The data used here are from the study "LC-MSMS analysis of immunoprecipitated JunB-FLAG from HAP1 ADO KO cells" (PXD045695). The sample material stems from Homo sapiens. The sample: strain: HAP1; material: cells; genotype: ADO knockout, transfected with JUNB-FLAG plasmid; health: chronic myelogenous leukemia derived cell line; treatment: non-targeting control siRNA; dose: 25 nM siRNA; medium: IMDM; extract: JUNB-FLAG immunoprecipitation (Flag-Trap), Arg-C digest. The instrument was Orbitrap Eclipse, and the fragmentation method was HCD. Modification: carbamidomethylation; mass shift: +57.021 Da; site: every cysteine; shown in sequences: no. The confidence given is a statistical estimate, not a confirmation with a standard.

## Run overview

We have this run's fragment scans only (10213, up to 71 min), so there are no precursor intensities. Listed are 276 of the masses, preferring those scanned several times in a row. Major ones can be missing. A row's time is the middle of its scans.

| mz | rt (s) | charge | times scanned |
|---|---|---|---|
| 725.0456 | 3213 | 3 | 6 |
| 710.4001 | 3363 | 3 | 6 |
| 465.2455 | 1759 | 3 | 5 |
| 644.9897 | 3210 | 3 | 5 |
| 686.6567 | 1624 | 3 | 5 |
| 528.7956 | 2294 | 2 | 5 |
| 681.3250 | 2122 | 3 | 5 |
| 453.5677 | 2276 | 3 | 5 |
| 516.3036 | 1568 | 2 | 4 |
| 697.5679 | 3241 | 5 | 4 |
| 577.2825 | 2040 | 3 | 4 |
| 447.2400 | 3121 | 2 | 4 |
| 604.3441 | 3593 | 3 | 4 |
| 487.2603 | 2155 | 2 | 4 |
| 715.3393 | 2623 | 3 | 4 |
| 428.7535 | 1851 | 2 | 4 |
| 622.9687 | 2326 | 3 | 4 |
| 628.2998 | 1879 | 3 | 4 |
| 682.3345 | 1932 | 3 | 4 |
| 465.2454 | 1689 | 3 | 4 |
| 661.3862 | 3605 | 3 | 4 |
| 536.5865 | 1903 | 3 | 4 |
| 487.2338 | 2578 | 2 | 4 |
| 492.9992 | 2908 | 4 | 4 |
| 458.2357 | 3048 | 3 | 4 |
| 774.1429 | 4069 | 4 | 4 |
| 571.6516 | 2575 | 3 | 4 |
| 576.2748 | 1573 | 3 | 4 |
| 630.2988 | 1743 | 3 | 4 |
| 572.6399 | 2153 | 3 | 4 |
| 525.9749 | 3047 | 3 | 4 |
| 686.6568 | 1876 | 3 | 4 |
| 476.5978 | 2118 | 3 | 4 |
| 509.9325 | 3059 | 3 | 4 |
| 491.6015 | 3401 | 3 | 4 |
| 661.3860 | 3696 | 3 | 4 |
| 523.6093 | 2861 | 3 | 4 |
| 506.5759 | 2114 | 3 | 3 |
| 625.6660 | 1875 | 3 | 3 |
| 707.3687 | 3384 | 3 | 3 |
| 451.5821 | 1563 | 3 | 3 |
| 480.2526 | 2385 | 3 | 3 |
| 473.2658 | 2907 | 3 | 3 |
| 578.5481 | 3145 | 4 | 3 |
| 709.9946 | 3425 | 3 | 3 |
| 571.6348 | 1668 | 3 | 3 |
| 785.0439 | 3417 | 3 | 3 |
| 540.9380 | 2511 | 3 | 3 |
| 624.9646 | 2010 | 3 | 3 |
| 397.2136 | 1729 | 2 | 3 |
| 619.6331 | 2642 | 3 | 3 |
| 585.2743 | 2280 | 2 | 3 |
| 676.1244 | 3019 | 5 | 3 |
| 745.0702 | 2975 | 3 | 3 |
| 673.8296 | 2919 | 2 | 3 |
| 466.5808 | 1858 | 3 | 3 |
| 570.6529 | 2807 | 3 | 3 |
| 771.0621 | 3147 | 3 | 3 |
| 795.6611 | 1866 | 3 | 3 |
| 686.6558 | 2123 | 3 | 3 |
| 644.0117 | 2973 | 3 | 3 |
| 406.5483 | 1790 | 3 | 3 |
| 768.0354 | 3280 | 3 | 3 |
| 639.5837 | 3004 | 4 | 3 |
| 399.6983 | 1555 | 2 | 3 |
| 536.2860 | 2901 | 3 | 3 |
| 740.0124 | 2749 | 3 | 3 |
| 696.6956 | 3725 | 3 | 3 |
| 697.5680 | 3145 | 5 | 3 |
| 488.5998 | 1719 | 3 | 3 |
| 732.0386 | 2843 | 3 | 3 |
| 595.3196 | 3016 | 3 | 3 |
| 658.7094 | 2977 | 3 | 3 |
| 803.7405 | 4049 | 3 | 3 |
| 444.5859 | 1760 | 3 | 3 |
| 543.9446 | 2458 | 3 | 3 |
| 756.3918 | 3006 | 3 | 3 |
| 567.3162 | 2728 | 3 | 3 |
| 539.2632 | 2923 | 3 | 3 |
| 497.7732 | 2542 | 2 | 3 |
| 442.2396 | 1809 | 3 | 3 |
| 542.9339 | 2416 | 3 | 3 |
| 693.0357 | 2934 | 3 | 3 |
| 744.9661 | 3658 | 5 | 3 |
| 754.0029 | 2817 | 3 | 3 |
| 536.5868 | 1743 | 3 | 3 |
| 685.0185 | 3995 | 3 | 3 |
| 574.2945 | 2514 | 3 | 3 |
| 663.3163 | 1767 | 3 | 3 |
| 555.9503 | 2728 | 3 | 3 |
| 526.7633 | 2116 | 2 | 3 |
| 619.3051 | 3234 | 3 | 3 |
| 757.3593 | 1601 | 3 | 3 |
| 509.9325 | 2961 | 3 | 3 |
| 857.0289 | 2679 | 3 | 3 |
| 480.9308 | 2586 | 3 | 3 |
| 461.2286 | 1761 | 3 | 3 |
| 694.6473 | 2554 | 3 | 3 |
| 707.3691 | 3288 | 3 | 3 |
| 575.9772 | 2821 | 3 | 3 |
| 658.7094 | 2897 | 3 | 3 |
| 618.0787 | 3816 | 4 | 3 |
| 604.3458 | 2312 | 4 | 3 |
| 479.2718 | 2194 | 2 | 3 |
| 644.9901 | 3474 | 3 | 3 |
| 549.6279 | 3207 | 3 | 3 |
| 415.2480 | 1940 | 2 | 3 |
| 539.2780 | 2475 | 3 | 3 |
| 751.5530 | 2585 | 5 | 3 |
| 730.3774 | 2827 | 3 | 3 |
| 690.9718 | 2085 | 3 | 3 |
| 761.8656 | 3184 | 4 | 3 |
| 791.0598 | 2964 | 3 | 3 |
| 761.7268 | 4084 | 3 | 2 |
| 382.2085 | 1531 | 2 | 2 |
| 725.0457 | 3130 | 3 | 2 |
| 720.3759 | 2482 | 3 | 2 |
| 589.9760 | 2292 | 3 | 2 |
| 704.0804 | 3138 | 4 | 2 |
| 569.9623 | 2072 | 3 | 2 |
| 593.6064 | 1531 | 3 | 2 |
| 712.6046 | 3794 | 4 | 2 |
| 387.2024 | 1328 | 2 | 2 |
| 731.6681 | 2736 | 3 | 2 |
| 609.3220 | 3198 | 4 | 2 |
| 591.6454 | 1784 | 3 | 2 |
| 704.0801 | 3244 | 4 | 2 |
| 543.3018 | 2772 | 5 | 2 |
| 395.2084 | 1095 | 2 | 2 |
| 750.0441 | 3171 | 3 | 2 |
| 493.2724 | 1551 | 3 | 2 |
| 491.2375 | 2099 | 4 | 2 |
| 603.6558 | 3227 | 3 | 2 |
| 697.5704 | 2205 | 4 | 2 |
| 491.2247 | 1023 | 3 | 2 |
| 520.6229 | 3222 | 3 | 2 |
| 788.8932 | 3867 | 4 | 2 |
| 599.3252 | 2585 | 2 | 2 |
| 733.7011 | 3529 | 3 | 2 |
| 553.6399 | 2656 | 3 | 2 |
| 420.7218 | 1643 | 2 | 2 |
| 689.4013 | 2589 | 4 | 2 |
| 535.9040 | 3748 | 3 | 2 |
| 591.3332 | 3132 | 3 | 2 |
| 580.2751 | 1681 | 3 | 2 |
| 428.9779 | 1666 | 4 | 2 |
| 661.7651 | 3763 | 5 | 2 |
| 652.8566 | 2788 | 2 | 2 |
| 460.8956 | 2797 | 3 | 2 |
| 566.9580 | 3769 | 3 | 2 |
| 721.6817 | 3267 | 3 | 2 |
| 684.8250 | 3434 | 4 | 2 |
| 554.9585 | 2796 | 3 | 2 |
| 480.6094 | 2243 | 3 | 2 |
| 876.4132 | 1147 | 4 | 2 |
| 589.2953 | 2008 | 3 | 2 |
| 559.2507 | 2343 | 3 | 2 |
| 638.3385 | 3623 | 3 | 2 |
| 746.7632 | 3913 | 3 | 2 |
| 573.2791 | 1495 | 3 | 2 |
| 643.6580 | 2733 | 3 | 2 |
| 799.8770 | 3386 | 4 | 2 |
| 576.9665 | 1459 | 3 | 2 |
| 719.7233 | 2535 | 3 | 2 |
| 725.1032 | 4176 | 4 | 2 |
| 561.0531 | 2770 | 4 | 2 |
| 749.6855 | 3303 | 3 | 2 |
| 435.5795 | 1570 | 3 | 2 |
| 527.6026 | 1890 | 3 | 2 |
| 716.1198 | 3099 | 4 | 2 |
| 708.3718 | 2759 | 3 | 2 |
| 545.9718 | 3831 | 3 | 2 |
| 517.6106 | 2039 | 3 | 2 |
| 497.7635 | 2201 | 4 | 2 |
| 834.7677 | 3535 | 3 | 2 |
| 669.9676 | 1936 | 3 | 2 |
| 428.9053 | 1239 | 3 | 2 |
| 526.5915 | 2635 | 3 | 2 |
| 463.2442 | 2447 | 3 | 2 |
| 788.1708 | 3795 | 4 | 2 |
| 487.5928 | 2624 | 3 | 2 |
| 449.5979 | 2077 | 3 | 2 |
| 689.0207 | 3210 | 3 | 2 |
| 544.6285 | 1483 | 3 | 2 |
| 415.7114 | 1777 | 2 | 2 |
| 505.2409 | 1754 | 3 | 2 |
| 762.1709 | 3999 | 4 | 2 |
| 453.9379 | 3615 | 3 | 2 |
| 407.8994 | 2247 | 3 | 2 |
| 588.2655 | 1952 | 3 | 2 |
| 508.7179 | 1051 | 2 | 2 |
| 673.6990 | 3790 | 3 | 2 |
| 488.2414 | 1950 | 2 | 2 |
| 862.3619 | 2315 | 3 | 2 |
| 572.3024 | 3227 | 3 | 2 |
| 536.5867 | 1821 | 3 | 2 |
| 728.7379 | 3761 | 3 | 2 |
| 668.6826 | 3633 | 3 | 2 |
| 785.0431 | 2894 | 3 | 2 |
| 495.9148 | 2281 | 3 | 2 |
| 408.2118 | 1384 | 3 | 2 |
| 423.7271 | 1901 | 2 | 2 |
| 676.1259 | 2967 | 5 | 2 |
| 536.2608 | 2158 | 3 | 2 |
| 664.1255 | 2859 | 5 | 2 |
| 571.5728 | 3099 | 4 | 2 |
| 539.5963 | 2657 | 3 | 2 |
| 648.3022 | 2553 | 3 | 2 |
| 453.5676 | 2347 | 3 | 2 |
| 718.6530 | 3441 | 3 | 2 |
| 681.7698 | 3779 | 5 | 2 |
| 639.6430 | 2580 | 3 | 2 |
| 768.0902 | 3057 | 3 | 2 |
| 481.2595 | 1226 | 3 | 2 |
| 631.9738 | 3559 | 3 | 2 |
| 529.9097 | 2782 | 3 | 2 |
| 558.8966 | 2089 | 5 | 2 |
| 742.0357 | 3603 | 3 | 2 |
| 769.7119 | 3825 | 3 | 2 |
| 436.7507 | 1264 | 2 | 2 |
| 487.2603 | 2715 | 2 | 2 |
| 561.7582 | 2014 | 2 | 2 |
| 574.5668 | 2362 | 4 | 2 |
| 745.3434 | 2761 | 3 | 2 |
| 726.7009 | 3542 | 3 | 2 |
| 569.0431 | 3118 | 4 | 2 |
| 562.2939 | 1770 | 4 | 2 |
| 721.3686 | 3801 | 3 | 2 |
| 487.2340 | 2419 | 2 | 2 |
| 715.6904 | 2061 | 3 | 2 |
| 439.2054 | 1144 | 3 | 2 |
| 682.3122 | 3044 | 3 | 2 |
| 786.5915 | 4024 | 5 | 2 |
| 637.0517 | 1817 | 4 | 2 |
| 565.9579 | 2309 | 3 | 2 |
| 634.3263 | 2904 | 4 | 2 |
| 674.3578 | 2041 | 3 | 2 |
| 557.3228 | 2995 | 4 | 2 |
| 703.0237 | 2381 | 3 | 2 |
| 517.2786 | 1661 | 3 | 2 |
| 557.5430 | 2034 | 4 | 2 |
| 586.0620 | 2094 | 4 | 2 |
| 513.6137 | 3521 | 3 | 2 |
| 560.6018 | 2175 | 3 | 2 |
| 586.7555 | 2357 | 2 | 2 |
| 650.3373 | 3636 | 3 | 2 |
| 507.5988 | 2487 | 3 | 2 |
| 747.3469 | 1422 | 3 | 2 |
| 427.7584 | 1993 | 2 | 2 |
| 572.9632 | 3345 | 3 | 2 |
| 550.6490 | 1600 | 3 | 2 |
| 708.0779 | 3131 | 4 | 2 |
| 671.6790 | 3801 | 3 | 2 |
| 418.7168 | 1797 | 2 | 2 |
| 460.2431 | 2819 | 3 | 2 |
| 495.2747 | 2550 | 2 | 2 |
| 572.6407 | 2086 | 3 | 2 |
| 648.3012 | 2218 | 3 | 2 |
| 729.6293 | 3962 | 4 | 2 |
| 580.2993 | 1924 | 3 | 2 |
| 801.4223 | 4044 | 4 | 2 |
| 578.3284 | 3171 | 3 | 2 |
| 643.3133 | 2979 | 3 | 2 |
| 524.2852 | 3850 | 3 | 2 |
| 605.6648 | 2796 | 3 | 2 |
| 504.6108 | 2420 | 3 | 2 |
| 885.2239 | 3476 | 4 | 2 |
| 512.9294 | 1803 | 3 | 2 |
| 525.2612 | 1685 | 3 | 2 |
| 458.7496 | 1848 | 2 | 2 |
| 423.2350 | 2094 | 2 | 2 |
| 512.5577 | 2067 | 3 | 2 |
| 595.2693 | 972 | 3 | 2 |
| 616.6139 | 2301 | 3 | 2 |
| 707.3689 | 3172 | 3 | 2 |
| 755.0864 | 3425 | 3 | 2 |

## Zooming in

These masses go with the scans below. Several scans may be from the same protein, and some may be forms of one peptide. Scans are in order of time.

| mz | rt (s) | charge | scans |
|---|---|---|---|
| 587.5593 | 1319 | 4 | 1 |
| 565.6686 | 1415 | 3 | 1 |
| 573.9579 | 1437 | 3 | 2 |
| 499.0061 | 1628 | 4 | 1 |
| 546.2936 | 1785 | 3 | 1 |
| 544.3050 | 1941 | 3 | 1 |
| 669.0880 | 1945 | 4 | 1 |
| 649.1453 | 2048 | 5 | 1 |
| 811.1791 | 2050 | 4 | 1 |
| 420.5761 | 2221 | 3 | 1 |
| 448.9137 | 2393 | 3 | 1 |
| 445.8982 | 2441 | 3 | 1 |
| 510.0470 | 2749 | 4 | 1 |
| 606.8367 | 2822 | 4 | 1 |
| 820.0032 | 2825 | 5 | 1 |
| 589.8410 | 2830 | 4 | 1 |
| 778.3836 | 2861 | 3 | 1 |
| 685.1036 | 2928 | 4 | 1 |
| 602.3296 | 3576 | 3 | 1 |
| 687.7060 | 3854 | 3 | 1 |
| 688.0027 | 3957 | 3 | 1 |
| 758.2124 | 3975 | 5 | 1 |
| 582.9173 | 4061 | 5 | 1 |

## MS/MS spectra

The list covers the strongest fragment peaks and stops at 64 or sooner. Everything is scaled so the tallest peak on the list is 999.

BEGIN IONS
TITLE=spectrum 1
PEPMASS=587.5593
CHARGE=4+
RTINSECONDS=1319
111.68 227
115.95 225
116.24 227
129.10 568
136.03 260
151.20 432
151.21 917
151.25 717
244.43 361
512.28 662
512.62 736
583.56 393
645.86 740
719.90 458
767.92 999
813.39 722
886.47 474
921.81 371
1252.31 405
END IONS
Labelled peaks: 512.28 (y13(3+)); 512.62 (y13(3+) isotope); 645.86 (y11(2+)); 767.92 (y13(2+)); 813.39 (b7)
Top hit: KQEQANNPFYIKSSPSPQKR
Posterior probability: 60%

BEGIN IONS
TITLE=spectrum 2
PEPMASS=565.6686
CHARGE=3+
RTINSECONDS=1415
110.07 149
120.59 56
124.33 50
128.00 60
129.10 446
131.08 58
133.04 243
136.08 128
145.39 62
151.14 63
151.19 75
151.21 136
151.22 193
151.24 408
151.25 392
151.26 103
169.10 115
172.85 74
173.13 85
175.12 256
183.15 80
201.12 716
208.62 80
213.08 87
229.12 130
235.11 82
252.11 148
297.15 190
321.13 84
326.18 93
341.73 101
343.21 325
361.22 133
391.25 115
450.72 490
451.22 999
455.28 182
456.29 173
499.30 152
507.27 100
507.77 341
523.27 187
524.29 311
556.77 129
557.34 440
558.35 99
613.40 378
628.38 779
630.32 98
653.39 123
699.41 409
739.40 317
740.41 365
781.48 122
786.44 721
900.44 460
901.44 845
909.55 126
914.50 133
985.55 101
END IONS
Labelled peaks: 175.12 (y1); 297.15 (internal-PAQ); 326.18 (y3-17); 343.21 (y3); 391.25 (b8(2+)); 455.28 (b9(2+)); 456.29 (y4); 557.34 (y5); 613.40 (b6); 628.38 (y6); 699.41 (y7); 781.48 (b8); 786.44 (y8); 909.55 (b9); 914.50 (y9); 985.55 (y10)
Top hit: KAKTALPAQSAATLPAR
Posterior probability: 99%

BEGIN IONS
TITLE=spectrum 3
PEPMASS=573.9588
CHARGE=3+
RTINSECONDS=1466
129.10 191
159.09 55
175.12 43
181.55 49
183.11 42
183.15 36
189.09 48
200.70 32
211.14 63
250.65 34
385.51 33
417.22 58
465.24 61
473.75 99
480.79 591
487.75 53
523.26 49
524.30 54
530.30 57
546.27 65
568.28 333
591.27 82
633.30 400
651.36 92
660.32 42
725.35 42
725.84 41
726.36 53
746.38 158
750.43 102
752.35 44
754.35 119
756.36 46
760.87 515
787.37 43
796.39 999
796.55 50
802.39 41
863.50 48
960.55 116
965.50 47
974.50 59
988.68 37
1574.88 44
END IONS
Labelled peaks: 159.09 (imm W); 175.12 (y1); 183.11 (b2-17); 417.22 (y3); 487.75 (b8(2+)); 546.27 (y4); 568.28 (p-17(3+)); 633.30 (y5); 725.35 (y11(2+)); 746.38 (y6); 752.35 (y12-17(2+)); 760.87 (y12(2+)); 787.37 (y13-18(2+)); 796.39 (y13(2+)); 974.50 (b8)
Top hit: KAAMRETWLSENQR
Posterior probability: 99%

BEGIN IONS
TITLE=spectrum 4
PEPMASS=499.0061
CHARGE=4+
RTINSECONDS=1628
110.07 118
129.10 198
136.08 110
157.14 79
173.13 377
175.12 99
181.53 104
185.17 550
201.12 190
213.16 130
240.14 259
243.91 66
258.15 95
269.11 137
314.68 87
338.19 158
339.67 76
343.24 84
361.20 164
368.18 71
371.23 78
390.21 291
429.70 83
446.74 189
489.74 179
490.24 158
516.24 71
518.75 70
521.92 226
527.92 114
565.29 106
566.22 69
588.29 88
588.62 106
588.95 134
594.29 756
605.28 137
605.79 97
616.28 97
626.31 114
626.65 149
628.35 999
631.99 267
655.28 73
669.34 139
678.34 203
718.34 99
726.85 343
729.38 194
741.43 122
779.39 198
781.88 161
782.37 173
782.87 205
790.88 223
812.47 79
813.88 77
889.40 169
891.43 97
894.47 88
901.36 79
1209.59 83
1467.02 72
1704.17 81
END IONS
Labelled peaks: 175.12 (y1); 185.17 (a2); 213.16 (b2); 339.67 (y5(2+)); 390.21 (y3); 446.74 (y7(2+)); 565.29 (y14(3+)); 594.29 (y15(3+)); 605.28 (y10(2+)); 631.99 (y16(3+)); 669.34 (y11(2+)); 678.34 (y5); 718.34 (y12-17(2+)); 726.85 (y12(2+)); 779.39 (y6); 781.88 (y13-18(2+)); 782.37 (y13-17(2+)); 782.87 (y13-17(2+) isotope); 790.88 (y13(2+))
Top hit: VLSLQDKSDDLTCKSQR
Posterior probability: 99%

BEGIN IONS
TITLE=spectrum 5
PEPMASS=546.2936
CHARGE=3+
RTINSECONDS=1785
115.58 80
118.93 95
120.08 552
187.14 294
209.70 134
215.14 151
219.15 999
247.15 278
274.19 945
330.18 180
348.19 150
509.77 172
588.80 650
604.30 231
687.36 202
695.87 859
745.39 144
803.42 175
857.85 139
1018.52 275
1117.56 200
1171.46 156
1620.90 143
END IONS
Labelled peaks: 120.08 (imm F); 187.14 (internal-TL-28); 215.14 (internal-TL); 219.15 (a2); 247.15 (b2); 274.19 (y2); 330.18 (b3-18); 348.19 (b3); 509.77 (y9(2+)); 588.80 (y11(2+)); 604.30 (y5); 687.36 (y13-17(2+)); 695.87 (y13(2+)); 745.39 (y14(2+)); 803.42 (y7); 1018.52 (y9)
Top hit: FVTLSATNAKTNDVR
Posterior probability: 99%

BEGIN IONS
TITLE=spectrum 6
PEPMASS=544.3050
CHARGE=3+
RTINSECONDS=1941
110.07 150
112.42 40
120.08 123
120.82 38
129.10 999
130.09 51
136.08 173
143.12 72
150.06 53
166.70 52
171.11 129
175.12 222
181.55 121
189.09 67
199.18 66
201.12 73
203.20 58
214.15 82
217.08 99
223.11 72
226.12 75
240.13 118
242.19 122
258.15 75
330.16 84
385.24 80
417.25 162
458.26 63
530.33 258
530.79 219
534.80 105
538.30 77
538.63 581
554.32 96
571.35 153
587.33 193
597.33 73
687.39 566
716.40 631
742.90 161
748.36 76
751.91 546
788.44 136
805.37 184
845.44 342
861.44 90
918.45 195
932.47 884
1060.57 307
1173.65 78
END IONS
Labelled peaks: 175.12 (y1); 189.09 (internal-ES-28); 201.12 (internal-SI); 217.08 (internal-ES); 240.13 (b2-18); 242.19 (internal-IK); 258.15 (b2); 417.25 (y3); 458.26 (b4); 530.33 (y4); 530.79 (y9(2+)); 538.30 (p-18(3+)); 538.63 (p-17(3+)); 554.32 (b5-17); 571.35 (b5); 587.33 (y10(2+)); 687.39 (y12(2+)); 716.40 (y6); 742.90 (y13-18(2+)); 751.91 (y13(2+)); 845.44 (y7); 932.47 (y8); 1060.57 (y9); 1173.65 (y10)
Top hit: KESIIKSEGELLER
Posterior probability: 99%

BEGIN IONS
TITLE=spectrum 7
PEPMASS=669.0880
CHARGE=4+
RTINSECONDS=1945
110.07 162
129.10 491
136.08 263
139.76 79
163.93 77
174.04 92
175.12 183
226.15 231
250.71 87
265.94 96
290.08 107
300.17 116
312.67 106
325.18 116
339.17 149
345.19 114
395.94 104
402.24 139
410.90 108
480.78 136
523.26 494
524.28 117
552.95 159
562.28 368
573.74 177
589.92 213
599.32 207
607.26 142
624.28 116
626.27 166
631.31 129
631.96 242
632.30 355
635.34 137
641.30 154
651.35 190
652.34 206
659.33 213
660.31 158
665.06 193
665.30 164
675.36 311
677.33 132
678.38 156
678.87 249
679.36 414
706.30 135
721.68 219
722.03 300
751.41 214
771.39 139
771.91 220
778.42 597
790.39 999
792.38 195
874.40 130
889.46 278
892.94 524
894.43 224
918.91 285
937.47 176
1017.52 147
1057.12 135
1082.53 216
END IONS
Labelled peaks: 175.12 (y1); 226.15 (b2); 402.24 (y3); 552.95 (b16(3+)); 562.28 (y4); 675.36 (y5); 678.38 (b13(2+)); 771.39 (b15(2+)); 790.39 (y6); 889.46 (y7); 892.94 (b17(2+)); 1017.52 (y8)
Top hit: PKPAPSPKTEPPQGEDQVDICNLR
Posterior probability: 90%

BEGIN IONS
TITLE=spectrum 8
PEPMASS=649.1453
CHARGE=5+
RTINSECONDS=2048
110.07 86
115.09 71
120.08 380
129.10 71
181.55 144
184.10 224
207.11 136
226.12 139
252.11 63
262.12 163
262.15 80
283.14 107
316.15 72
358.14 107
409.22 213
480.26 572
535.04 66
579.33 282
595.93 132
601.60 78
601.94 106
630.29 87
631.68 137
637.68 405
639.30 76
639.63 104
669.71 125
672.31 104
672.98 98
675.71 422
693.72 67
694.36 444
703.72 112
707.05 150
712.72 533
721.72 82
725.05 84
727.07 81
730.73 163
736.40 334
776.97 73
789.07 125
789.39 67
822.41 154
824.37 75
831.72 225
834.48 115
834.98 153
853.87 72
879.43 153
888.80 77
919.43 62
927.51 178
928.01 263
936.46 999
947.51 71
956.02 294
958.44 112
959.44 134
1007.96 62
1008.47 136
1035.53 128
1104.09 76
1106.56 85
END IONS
Labelled peaks: 120.08 (imm F); 226.12 (internal-PQ); 262.15 (y2); 283.14 (internal-GPQ); 358.14 (internal-GGQD); 409.22 (y3); 480.26 (y4); 579.33 (y5); 637.68 (b18(3+)); 694.36 (y6); 712.72 (b20(3+)); 736.40 (b21(3+)); 776.97 (b14(2+)); 822.41 (y7); 834.48 (b15(2+)); 834.98 (b15(2+) isotope); 879.43 (y8); 919.43 (y9-17); 927.51 (b17(2+)); 928.01 (b17(2+) isotope); 936.46 (y9); 947.51 (b18-17(2+)); 956.02 (b18(2+)); 1035.53 (y10); 1104.09 (b21(2+)); 1106.56 (y11)
Top hit: SKLRPAKSQDKSLLDGEGPQAVGGQDVAFSR
Posterior probability: 90%

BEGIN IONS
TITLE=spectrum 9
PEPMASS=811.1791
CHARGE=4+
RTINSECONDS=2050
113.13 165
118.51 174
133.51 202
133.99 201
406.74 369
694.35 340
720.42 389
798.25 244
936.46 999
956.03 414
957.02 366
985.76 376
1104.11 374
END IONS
Same neutral mass as scan 8, in a different charge state and at about the same time. The peaks in common include that scan's b18(2+), b21(2+), y6 and y9.
Labelled peaks: 694.35 (y6); 720.42 (b13(2+)); 936.46 (y9); 956.03 (b18(2+)); 1104.11 (b21(2+))
Top hit: SKLRPAKSQDKSLLDGEGPQAVGGQDVAFSR
Posterior probability: 60%

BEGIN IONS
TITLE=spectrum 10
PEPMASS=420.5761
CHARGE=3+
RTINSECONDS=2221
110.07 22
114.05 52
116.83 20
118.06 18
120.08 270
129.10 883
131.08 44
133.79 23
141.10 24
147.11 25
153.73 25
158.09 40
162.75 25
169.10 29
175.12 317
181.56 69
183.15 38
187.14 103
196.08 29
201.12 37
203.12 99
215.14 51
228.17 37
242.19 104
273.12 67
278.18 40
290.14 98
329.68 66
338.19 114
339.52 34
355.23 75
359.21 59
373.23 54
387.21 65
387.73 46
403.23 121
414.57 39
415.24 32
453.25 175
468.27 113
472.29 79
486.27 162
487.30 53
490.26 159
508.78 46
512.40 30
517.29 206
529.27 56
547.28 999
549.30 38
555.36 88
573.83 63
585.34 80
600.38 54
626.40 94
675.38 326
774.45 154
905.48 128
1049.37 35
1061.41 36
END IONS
Labelled peaks: 114.05 (b1); 158.09 (y1-17); 175.12 (y1); 201.12 (internal-SI); 228.17 (internal-VK); 242.19 (internal-LK); 273.12 (y2-17); 290.14 (y2); 329.68 (y6-17(2+)); 338.19 (y6(2+)); 355.23 (b3); 359.21 (internal-KMV); 373.23 (internal-LKM); 387.73 (y7(2+)); 403.23 (y3); 414.57 (p-18(3+)); 453.25 (y8(2+)); 468.27 (b4-18); 472.29 (internal-LKMV); 486.27 (b4); 490.26 (y4); 508.78 (y9-17(2+)); 517.29 (y9(2+)); 529.27 (y5-18); 547.28 (y5); 573.83 (y10(2+)); 585.34 (b5); 675.38 (y6); 774.45 (y7); 905.48 (y8)
Top hit: (+42.01)-ALKMVKGSIDR
Posterior probability: 99%

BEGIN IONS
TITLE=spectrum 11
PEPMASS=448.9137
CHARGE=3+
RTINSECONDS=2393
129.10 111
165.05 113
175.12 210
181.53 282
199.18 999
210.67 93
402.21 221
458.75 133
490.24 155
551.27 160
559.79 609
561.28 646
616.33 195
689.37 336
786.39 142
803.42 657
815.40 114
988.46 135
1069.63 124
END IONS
Labelled peaks: 175.12 (y1); 199.18 (a2); 402.21 (y6(2+)); 458.75 (y7(2+)); 490.24 (y3); 551.27 (y9-17(2+)); 559.79 (y9(2+)); 561.28 (y4); 616.33 (y10(2+)); 689.37 (y5); 786.39 (y6-17); 803.42 (y6)
Top hit: LISDINKAWER
Posterior probability: 99%

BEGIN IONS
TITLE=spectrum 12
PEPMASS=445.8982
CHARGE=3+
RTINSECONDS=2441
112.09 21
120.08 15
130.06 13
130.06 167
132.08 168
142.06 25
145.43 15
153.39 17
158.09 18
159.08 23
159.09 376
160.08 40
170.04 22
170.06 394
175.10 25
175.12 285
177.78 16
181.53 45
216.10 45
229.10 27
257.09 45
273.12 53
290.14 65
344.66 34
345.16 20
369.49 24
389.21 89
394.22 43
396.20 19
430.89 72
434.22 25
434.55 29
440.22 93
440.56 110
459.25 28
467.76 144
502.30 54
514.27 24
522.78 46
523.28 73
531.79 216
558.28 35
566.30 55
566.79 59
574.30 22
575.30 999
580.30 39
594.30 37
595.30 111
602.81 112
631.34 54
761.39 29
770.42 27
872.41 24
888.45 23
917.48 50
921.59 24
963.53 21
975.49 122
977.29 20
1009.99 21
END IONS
Labelled peaks: 112.09 (imm R-17); 120.08 (imm F); 158.09 (y1-17); 159.09 (imm W); 175.12 (y1); 216.10 (internal-SQ); 273.12 (y2-17); 290.14 (y2); 344.66 (b5-17(2+)); 389.21 (y3); 394.22 (y6(2+)); 440.22 (p-17(3+)); 440.56 (p-17(3+) isotope); 459.25 (y7-17(2+)); 467.76 (y7(2+)); 502.30 (y4); 522.78 (y8-18(2+)); 523.28 (y8-17(2+)); 531.79 (y8(2+)); 566.30 (y9-18(2+)); 566.79 (y9-17(2+)); 575.30 (y9(2+)); 631.34 (y5); 770.42 (y6-17); 917.48 (y7-17)
Top hit: WSQFRELVDR
Posterior probability: 99%

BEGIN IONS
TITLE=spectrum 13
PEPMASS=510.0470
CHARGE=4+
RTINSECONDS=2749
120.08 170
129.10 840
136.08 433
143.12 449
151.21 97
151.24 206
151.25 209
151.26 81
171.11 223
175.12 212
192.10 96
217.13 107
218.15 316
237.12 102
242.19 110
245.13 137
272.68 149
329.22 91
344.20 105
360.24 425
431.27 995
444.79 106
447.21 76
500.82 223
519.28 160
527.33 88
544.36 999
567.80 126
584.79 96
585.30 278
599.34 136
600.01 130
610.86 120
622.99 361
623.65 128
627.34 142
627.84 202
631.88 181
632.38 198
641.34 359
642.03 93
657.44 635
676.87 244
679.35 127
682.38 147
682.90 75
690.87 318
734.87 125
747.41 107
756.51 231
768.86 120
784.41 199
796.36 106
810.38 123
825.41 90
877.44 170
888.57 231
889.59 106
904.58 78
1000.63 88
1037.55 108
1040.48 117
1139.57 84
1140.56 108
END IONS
Labelled peaks: 120.08 (imm F); 136.08 (imm Y); 175.12 (y1); 217.13 (internal-PF-28); 242.19 (b2); 245.13 (internal-PF); 272.68 (y5(2+)); 329.22 (y6(2+)); 344.20 (internal-PFV); 360.24 (y3); 431.27 (y4); 500.82 (y9(2+)); 519.28 (b9(2+)); 527.33 (y5-17); 544.36 (y5); 567.80 (b10(2+)); 599.34 (y16(3+)); 610.86 (y11(2+)); 641.34 (b11(2+)); 642.03 (y17(3+)); 657.44 (y6); 690.87 (b12(2+)); 747.41 (b13(2+)); 756.51 (y7); 1000.63 (y9); 1037.55 (b9)
Top hit: LKDANKFGYPFVIIAGKR
Posterior probability: 99%

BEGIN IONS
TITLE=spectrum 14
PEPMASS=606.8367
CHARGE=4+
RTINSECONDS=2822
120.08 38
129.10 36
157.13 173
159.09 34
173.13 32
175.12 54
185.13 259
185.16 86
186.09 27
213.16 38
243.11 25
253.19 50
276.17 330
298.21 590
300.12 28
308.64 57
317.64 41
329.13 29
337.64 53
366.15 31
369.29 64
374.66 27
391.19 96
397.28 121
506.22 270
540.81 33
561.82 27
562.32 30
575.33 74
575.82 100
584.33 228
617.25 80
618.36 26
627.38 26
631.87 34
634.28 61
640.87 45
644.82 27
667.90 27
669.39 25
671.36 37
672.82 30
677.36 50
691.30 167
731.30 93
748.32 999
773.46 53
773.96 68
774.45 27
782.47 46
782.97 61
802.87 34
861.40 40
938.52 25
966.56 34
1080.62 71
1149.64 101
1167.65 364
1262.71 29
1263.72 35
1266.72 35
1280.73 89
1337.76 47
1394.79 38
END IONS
Labelled peaks: 120.08 (imm F); 157.13 (a2); 175.12 (y1); 185.13 (b2); 185.16 (internal-LV-28); 186.09 (internal-GQ); 213.16 (internal-LV); 243.11 (internal-GGQ); 276.17 (y2); 298.21 (b3); 308.64 (y5-18(2+)); 317.64 (y5(2+)); 337.64 (y6-17(2+)); 366.15 (y7-17(2+)); 369.29 (a4); 374.66 (y7(2+)); 391.19 (y3); 397.28 (b4); 506.22 (y4); 617.25 (y5-17); 634.28 (y5); 691.30 (y6); 731.30 (y7-17); 748.32 (y7); 773.46 (b15-18(2+)); 773.96 (b15-18(2+) isotope); 782.47 (b15(2+)); 782.97 (b15(2+) isotope); 861.40 (y8)
Top hit: ALLVPPKAKPFLSNSLGGQDDTR
Posterior probability: 99%

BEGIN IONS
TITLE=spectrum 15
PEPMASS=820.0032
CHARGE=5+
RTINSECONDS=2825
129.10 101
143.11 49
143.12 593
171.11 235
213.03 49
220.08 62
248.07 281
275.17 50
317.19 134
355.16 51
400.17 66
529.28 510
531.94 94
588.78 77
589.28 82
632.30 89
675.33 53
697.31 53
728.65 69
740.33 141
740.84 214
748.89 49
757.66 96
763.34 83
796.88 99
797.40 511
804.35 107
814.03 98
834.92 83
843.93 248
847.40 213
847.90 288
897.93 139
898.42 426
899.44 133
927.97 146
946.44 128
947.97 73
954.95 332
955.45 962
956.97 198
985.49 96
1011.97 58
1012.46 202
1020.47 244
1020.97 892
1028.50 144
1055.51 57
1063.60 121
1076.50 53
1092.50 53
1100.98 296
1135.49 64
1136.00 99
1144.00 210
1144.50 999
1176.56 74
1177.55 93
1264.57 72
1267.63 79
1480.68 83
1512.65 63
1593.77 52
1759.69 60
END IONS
Labelled peaks: 531.94 (y15(3+)); 748.89 (y14(2+)); 797.40 (y15(2+)); 834.92 (b14-18(2+)); 843.93 (b14(2+)); 899.44 (y17(2+)); 927.97 (y18(2+)); 947.97 (b16-18(2+)); 956.97 (b16(2+)); 1028.50 (y20(2+)); 1055.51 (b18-18(2+)); 1063.60 (y10)
Top hit: EYKPKPREPFDLGEPEQSNGGFPCTTAPKIAASSSFR
Posterior probability: 60%

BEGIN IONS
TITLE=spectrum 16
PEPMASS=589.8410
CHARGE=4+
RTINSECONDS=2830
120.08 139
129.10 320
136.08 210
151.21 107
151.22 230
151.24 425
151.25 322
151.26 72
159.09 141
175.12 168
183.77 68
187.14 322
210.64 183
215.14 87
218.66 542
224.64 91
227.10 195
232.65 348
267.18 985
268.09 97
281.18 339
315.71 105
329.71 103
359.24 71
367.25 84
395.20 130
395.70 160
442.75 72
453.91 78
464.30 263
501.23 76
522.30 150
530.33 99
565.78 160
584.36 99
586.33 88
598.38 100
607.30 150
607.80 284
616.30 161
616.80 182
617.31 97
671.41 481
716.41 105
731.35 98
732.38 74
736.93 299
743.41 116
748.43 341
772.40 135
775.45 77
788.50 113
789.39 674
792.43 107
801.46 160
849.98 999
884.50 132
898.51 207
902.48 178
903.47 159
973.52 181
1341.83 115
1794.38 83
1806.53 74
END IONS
Labelled peaks: 232.65 (b4(2+)); 281.18 (b5(2+)); 329.71 (b6(2+)); 367.25 (b3); 442.75 (b8(2+)); 464.30 (b4); 671.41 (y12(2+)); 736.93 (y13(2+)); 748.43 (y20(3+)); 801.46 (y14(2+)); 849.98 (y15(2+)); 884.50 (b8); 898.51 (y16(2+))
Top hit: LPRPPPPEMPESLKKKLGLTQ
Posterior probability: 90%

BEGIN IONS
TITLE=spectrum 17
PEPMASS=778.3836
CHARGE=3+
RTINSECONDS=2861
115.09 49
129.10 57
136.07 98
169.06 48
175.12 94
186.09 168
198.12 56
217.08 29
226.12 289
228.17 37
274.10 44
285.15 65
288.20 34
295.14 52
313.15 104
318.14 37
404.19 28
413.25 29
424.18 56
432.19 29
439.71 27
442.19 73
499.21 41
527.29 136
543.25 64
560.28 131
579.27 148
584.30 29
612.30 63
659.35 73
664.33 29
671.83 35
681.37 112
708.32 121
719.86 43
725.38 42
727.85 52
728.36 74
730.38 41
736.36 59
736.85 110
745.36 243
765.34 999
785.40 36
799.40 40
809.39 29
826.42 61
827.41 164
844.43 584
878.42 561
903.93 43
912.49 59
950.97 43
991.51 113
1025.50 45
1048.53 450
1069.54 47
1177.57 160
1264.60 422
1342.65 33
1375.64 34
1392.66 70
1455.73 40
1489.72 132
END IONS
Labelled peaks: 136.07 (imm Y); 169.06 (b2-17); 175.12 (y1); 186.09 (b2); 198.12 (b4-18(2+)); 217.08 (internal-SE); 226.12 (internal-PQ); 228.17 (internal-VK); 274.10 (internal-SEG); 285.15 (b3); 288.20 (y2); 295.14 (internal-PQS-18); 313.15 (internal-PQS); 318.14 (internal-PGY); 413.25 (b4); 432.19 (internal-NPGY); 439.71 (y7(2+)); 442.19 (internal-PQSE); 499.21 (internal-PQSEG); 527.29 (b5); 543.25 (internal-PGYPQ); 579.27 (y4); 612.30 (internal-PQSEGL); 664.33 (b7-17); 671.83 (b13(2+)); 681.37 (b7); 708.32 (y5); 719.86 (b14-17(2+)); 728.36 (b14(2+)); 736.36 (y13-18(2+)); 736.85 (y13-17(2+)); 745.36 (y13(2+)); 765.34 (y6); 826.42 (b8-18); 827.41 (b8-17); 844.43 (b8); 878.42 (y7); 903.93 (y16(2+)); 991.51 (y8); 1048.53 (y9); 1069.54 (b10); 1177.57 (y10); 1264.60 (y11); 1342.65 (b13); 1375.64 (y12-17); 1392.66 (y12); 1455.73 (b14); 1489.72 (y13)
Top hit: GQVKNPGYPQSEGLLGECMIR
Posterior probability: 99%

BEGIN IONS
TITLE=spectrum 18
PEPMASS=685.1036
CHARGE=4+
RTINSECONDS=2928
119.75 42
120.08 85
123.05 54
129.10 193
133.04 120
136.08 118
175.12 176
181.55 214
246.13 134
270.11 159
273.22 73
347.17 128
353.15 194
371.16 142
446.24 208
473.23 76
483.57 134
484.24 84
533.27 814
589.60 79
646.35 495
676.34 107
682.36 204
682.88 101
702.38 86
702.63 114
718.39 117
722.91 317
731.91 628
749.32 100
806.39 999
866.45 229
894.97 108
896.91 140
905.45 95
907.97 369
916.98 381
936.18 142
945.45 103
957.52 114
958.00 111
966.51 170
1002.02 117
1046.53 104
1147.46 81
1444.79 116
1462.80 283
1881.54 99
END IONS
Labelled peaks: 133.04 (imm C(cam)); 175.12 (y1); 270.11 (internal-PGD); 347.17 (y3); 371.16 (internal-PGDT); 446.24 (y4); 533.27 (y5); 646.35 (y6); 676.34 (b6-18); 722.91 (b13-18(2+)); 731.91 (b13(2+)); 806.39 (y7); 866.45 (b16(2+)); 905.45 (y8); 907.97 (b17-18(2+)); 916.98 (b17(2+)); 957.52 (b18-18(2+)); 958.00 (b18-17(2+)); 966.51 (b18(2+)); 1046.53 (b19(2+)); 1444.79 (b13-18); 1462.80 (b13)
Top hit: EGKLEHTLARDLVPGDTVCLSVGDR
Posterior probability: 90%

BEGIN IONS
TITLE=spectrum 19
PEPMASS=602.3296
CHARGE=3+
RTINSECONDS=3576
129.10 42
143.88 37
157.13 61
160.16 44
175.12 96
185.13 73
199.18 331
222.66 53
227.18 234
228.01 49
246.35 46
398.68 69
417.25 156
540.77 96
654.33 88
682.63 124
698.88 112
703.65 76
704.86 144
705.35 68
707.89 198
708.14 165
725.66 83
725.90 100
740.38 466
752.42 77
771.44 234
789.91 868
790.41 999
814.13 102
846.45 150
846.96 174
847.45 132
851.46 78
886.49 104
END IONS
Labelled peaks: 175.12 (y1); 199.18 (a2); 227.18 (b2); 417.25 (y3); 540.77 (y9(2+)); 654.33 (y11(2+)); 704.86 (y12(2+)); 740.38 (y13(2+)); 789.91 (y14(2+)); 790.41 (y14(2+) isotope); 846.45 (y15(2+)); 846.96 (y15(2+) isotope)
Top hit: ILVATNLFGRGMDIER
Posterior probability: 99%

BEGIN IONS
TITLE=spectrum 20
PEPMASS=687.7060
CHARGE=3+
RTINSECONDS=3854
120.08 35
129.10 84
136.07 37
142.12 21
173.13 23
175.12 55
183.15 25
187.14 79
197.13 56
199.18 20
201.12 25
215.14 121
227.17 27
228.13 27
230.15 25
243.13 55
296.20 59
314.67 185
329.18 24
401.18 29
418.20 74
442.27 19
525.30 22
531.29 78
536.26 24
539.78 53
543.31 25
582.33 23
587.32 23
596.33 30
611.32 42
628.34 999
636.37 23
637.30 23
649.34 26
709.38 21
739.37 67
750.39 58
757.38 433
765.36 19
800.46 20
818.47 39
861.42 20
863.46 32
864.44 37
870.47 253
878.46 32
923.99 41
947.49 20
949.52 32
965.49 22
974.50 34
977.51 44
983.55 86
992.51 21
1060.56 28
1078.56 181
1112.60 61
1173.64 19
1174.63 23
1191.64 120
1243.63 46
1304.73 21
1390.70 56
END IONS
Labelled peaks: 120.08 (imm F); 173.13 (internal-TV-28); 175.12 (y1); 187.14 (a2); 197.13 (b2-18); 199.18 (internal-LL-28); 201.12 (internal-TV); 215.14 (b2); 227.17 (internal-LL); 228.13 (internal-VQ); 230.15 (internal-TK); 243.13 (internal-EL); 296.20 (b3-18); 314.67 (y5(2+)); 329.18 (internal-TVQ); 401.18 (y3-17); 418.20 (y3); 442.27 (b4); 525.30 (b5-18); 531.29 (y4); 536.26 (internal-KFME); 539.78 (b9(2+)); 543.31 (b5); 587.32 (b10-18(2+)); 596.33 (b10(2+)); 611.32 (y5-17); 628.34 (y5); 739.37 (y6-18); 757.38 (y6); 800.46 (b7-18); 870.47 (y7); 923.99 (y15(2+)); 949.52 (b8); 974.50 (y16(2+)); 983.55 (y8); 1060.56 (b9-18); 1078.56 (b9); 1112.60 (y9); 1173.64 (b10-18); 1174.63 (b10-18 isotope); 1191.64 (b10); 1243.63 (y10); 1304.73 (b11); 1390.70 (y11)
Top hit: LTVQTKFMELLEPLNER
Posterior probability: 99%

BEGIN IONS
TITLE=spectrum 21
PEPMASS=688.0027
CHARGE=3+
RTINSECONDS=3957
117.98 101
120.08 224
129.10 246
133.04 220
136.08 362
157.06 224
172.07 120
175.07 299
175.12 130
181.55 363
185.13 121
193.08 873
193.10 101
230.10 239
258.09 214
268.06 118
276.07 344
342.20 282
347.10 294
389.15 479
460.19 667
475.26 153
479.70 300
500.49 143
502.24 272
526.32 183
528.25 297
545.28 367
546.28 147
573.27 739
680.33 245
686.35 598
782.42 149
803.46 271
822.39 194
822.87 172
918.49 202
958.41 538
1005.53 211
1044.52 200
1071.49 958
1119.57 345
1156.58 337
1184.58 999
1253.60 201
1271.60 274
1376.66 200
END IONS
Labelled peaks: 133.04 (imm C(cam)); 175.07 (y2-18); 185.13 (b2); 193.08 (y2); 342.20 (internal-DLL); 347.10 (internal-ACD); 389.15 (internal-CDL); 460.19 (b4); 502.24 (internal-CDLL); 545.28 (a5); 573.27 (b5); 680.33 (y12-17(2+)); 686.35 (b6); 803.46 (y7); 822.39 (b14(2+)); 918.49 (y8); 1005.53 (y9); 1119.57 (y10); 1376.66 (y12)
Top hit: LACDLLPCNSDLRDLLSS
Posterior probability: 99%

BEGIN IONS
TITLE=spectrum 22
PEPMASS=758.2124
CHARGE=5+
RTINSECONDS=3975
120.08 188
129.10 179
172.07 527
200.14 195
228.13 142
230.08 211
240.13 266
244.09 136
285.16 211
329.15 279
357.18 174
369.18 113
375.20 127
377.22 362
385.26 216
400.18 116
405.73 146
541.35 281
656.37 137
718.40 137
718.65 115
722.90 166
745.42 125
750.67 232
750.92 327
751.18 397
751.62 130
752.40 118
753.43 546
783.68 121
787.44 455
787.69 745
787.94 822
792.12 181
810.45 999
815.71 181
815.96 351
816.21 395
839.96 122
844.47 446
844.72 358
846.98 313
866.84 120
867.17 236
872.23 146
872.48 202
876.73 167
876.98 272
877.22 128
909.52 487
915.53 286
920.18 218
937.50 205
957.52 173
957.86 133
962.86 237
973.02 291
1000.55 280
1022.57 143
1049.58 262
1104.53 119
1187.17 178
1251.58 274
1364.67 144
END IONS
Labelled peaks: 120.08 (imm F); 172.07 (b2); 285.16 (b3); 745.42 (y6); 846.98 (y15(2+)); 866.84 (y23(3+)); 867.17 (y23(3+) isotope); 915.53 (y8); 920.18 (y24(3+)); 962.86 (y25(3+)); 1000.55 (y26(3+)); 1022.57 (y18-18(2+)); 1049.58 (y27(3+)); 1187.17 (y21(2+))
Top hit: GNLENLFLQCPKPTLQQISHIAQQLGLEKDVVR
Posterior probability: 90%

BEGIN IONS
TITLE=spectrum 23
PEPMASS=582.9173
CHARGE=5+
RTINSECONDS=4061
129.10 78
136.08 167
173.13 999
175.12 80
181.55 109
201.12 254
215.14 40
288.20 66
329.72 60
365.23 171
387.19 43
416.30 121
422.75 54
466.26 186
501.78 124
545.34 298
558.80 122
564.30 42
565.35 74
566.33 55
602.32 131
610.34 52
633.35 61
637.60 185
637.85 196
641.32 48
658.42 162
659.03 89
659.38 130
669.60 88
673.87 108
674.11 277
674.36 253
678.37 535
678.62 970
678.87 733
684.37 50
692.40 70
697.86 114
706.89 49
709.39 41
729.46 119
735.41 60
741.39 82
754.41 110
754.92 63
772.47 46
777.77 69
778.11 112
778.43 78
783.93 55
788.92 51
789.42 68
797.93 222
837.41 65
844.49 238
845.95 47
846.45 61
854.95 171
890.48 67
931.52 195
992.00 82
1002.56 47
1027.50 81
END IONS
Labelled peaks: 136.08 (imm Y); 173.13 (a2); 175.12 (y1); 201.12 (b2); 288.20 (y2); 329.72 (y5(2+)); 365.23 (y6(2+)); 416.30 (y3); 422.75 (y7(2+)); 466.26 (y8(2+)); 501.78 (y9(2+)); 545.34 (y4); 558.80 (y10(2+)); 602.32 (y11(2+)); 658.42 (y5); 659.03 (y17(3+)); 706.89 (y13-17(2+)); 729.46 (y6); 741.39 (b12(2+)); 777.77 (y20(3+)); 778.11 (y20(3+) isotope); 788.92 (b13-18(2+)); 789.42 (b21(3+)); 797.93 (b13(2+)); 837.41 (b7); 844.49 (y7); 845.95 (b14-17(2+)); 846.45 (b14-17(2+) isotope); 931.52 (y8); 1002.56 (y9)
Top hit: SLYSEKEVFIRELISNASDALEKLR
Posterior probability: 99%

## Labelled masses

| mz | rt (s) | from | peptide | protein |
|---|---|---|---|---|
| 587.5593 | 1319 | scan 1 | KQEQANNPFYIKSSPSPQKR (uncertain) | AP3D1, if the peptide is right |
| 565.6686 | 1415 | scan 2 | KAKTALPAQSAATLPAR | SPTBN1 |
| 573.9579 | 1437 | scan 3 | KAAMRETWLSENQR | SPTBN1 (or a close relative) |
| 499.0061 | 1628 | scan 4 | VLSLQDKSDDLTCKSQR | PARS2 |
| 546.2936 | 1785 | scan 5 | FVTLSATNAKTNDVR | WRNIP1 |
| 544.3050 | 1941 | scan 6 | KESIIKSEGELLER | SH3PXD2B |
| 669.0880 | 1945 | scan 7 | PKPAPSPKTEPPQGEDQVDICNLR | SH3PXD2B |
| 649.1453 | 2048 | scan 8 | SKLRPAKSQDKSLLDGEGPQAVGGQDVAFSR | SH3PXD2B |
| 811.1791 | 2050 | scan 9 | SKLRPAKSQDKSLLDGEGPQAVGGQDVAFSR (uncertain) | SH3PXD2B, if the peptide is right |
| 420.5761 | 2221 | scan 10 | (+42.01)-ALKMVKGSIDR | AP3D1 |
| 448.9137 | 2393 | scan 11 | LISDINKAWER | SPTBN1 (or a close relative) |
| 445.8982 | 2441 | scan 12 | WSQFRELVDR | SPTBN1 |
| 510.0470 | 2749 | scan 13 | LKDANKFGYPFVIIAGKR | PARS2 |
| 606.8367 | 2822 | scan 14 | ALLVPPKAKPFLSNSLGGQDDTR | SH3PXD2B |
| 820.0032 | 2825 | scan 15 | EYKPKPREPFDLGEPEQSNGGFPCTTAPKIAASSSFR (uncertain) | SH3GL1, if the peptide is right |
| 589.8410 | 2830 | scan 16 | LPRPPPPEMPESLKKKLGLTQ | SLC25A3 |
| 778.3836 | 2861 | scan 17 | GQVKNPGYPQSEGLLGECMIR | SH3GL1 |
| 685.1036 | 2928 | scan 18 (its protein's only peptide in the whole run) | EGKLEHTLARDLVPGDTVCLSVGDR | ATP2C1 (rests on one peptide) |
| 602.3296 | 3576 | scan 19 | ILVATNLFGRGMDIER | DDX39A (or a close relative) |
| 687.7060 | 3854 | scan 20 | LTVQTKFMELLEPLNER | SPTBN1 |
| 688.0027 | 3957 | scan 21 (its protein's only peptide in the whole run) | LACDLLPCNSDLRDLLSS | ANKRD39 (rests on one peptide) |
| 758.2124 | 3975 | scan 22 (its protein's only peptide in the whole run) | GNLENLFLQCPKPTLQQISHIAQQLGLEKDVVR | POU5F1 (rests on one peptide) |
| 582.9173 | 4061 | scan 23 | SLYSEKEVFIRELISNASDALEKLR | TRAP1 |

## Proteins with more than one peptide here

- Scans 2, 3, 11, 12 and 20: 5 peptides of Spectrin beta chain, non-erythrocytic 1 (SPTBN1, Q01082). These scans cover residues 388-398, 430-443, 937-946, 1461-1477 and 2175-2191 of its 2364 residues. 2 of the peptides could also come from a close relative.
- Scans 4 and 13: 2 peptides of Probable proline--tRNA ligase, mitochondrial (PARS2, Q7L3T8). These scans cover residues 56-72 and 422-439 of its 475 residues.
- Scans 6, 7, 8 and 14: 4 peptides of SH3 and PX domain-containing protein 2B (SH3PXD2B, A1X283). These scans cover residues 526-539, 644-698 and 797-819 of its 911 residues. Scan 9 may belong here too.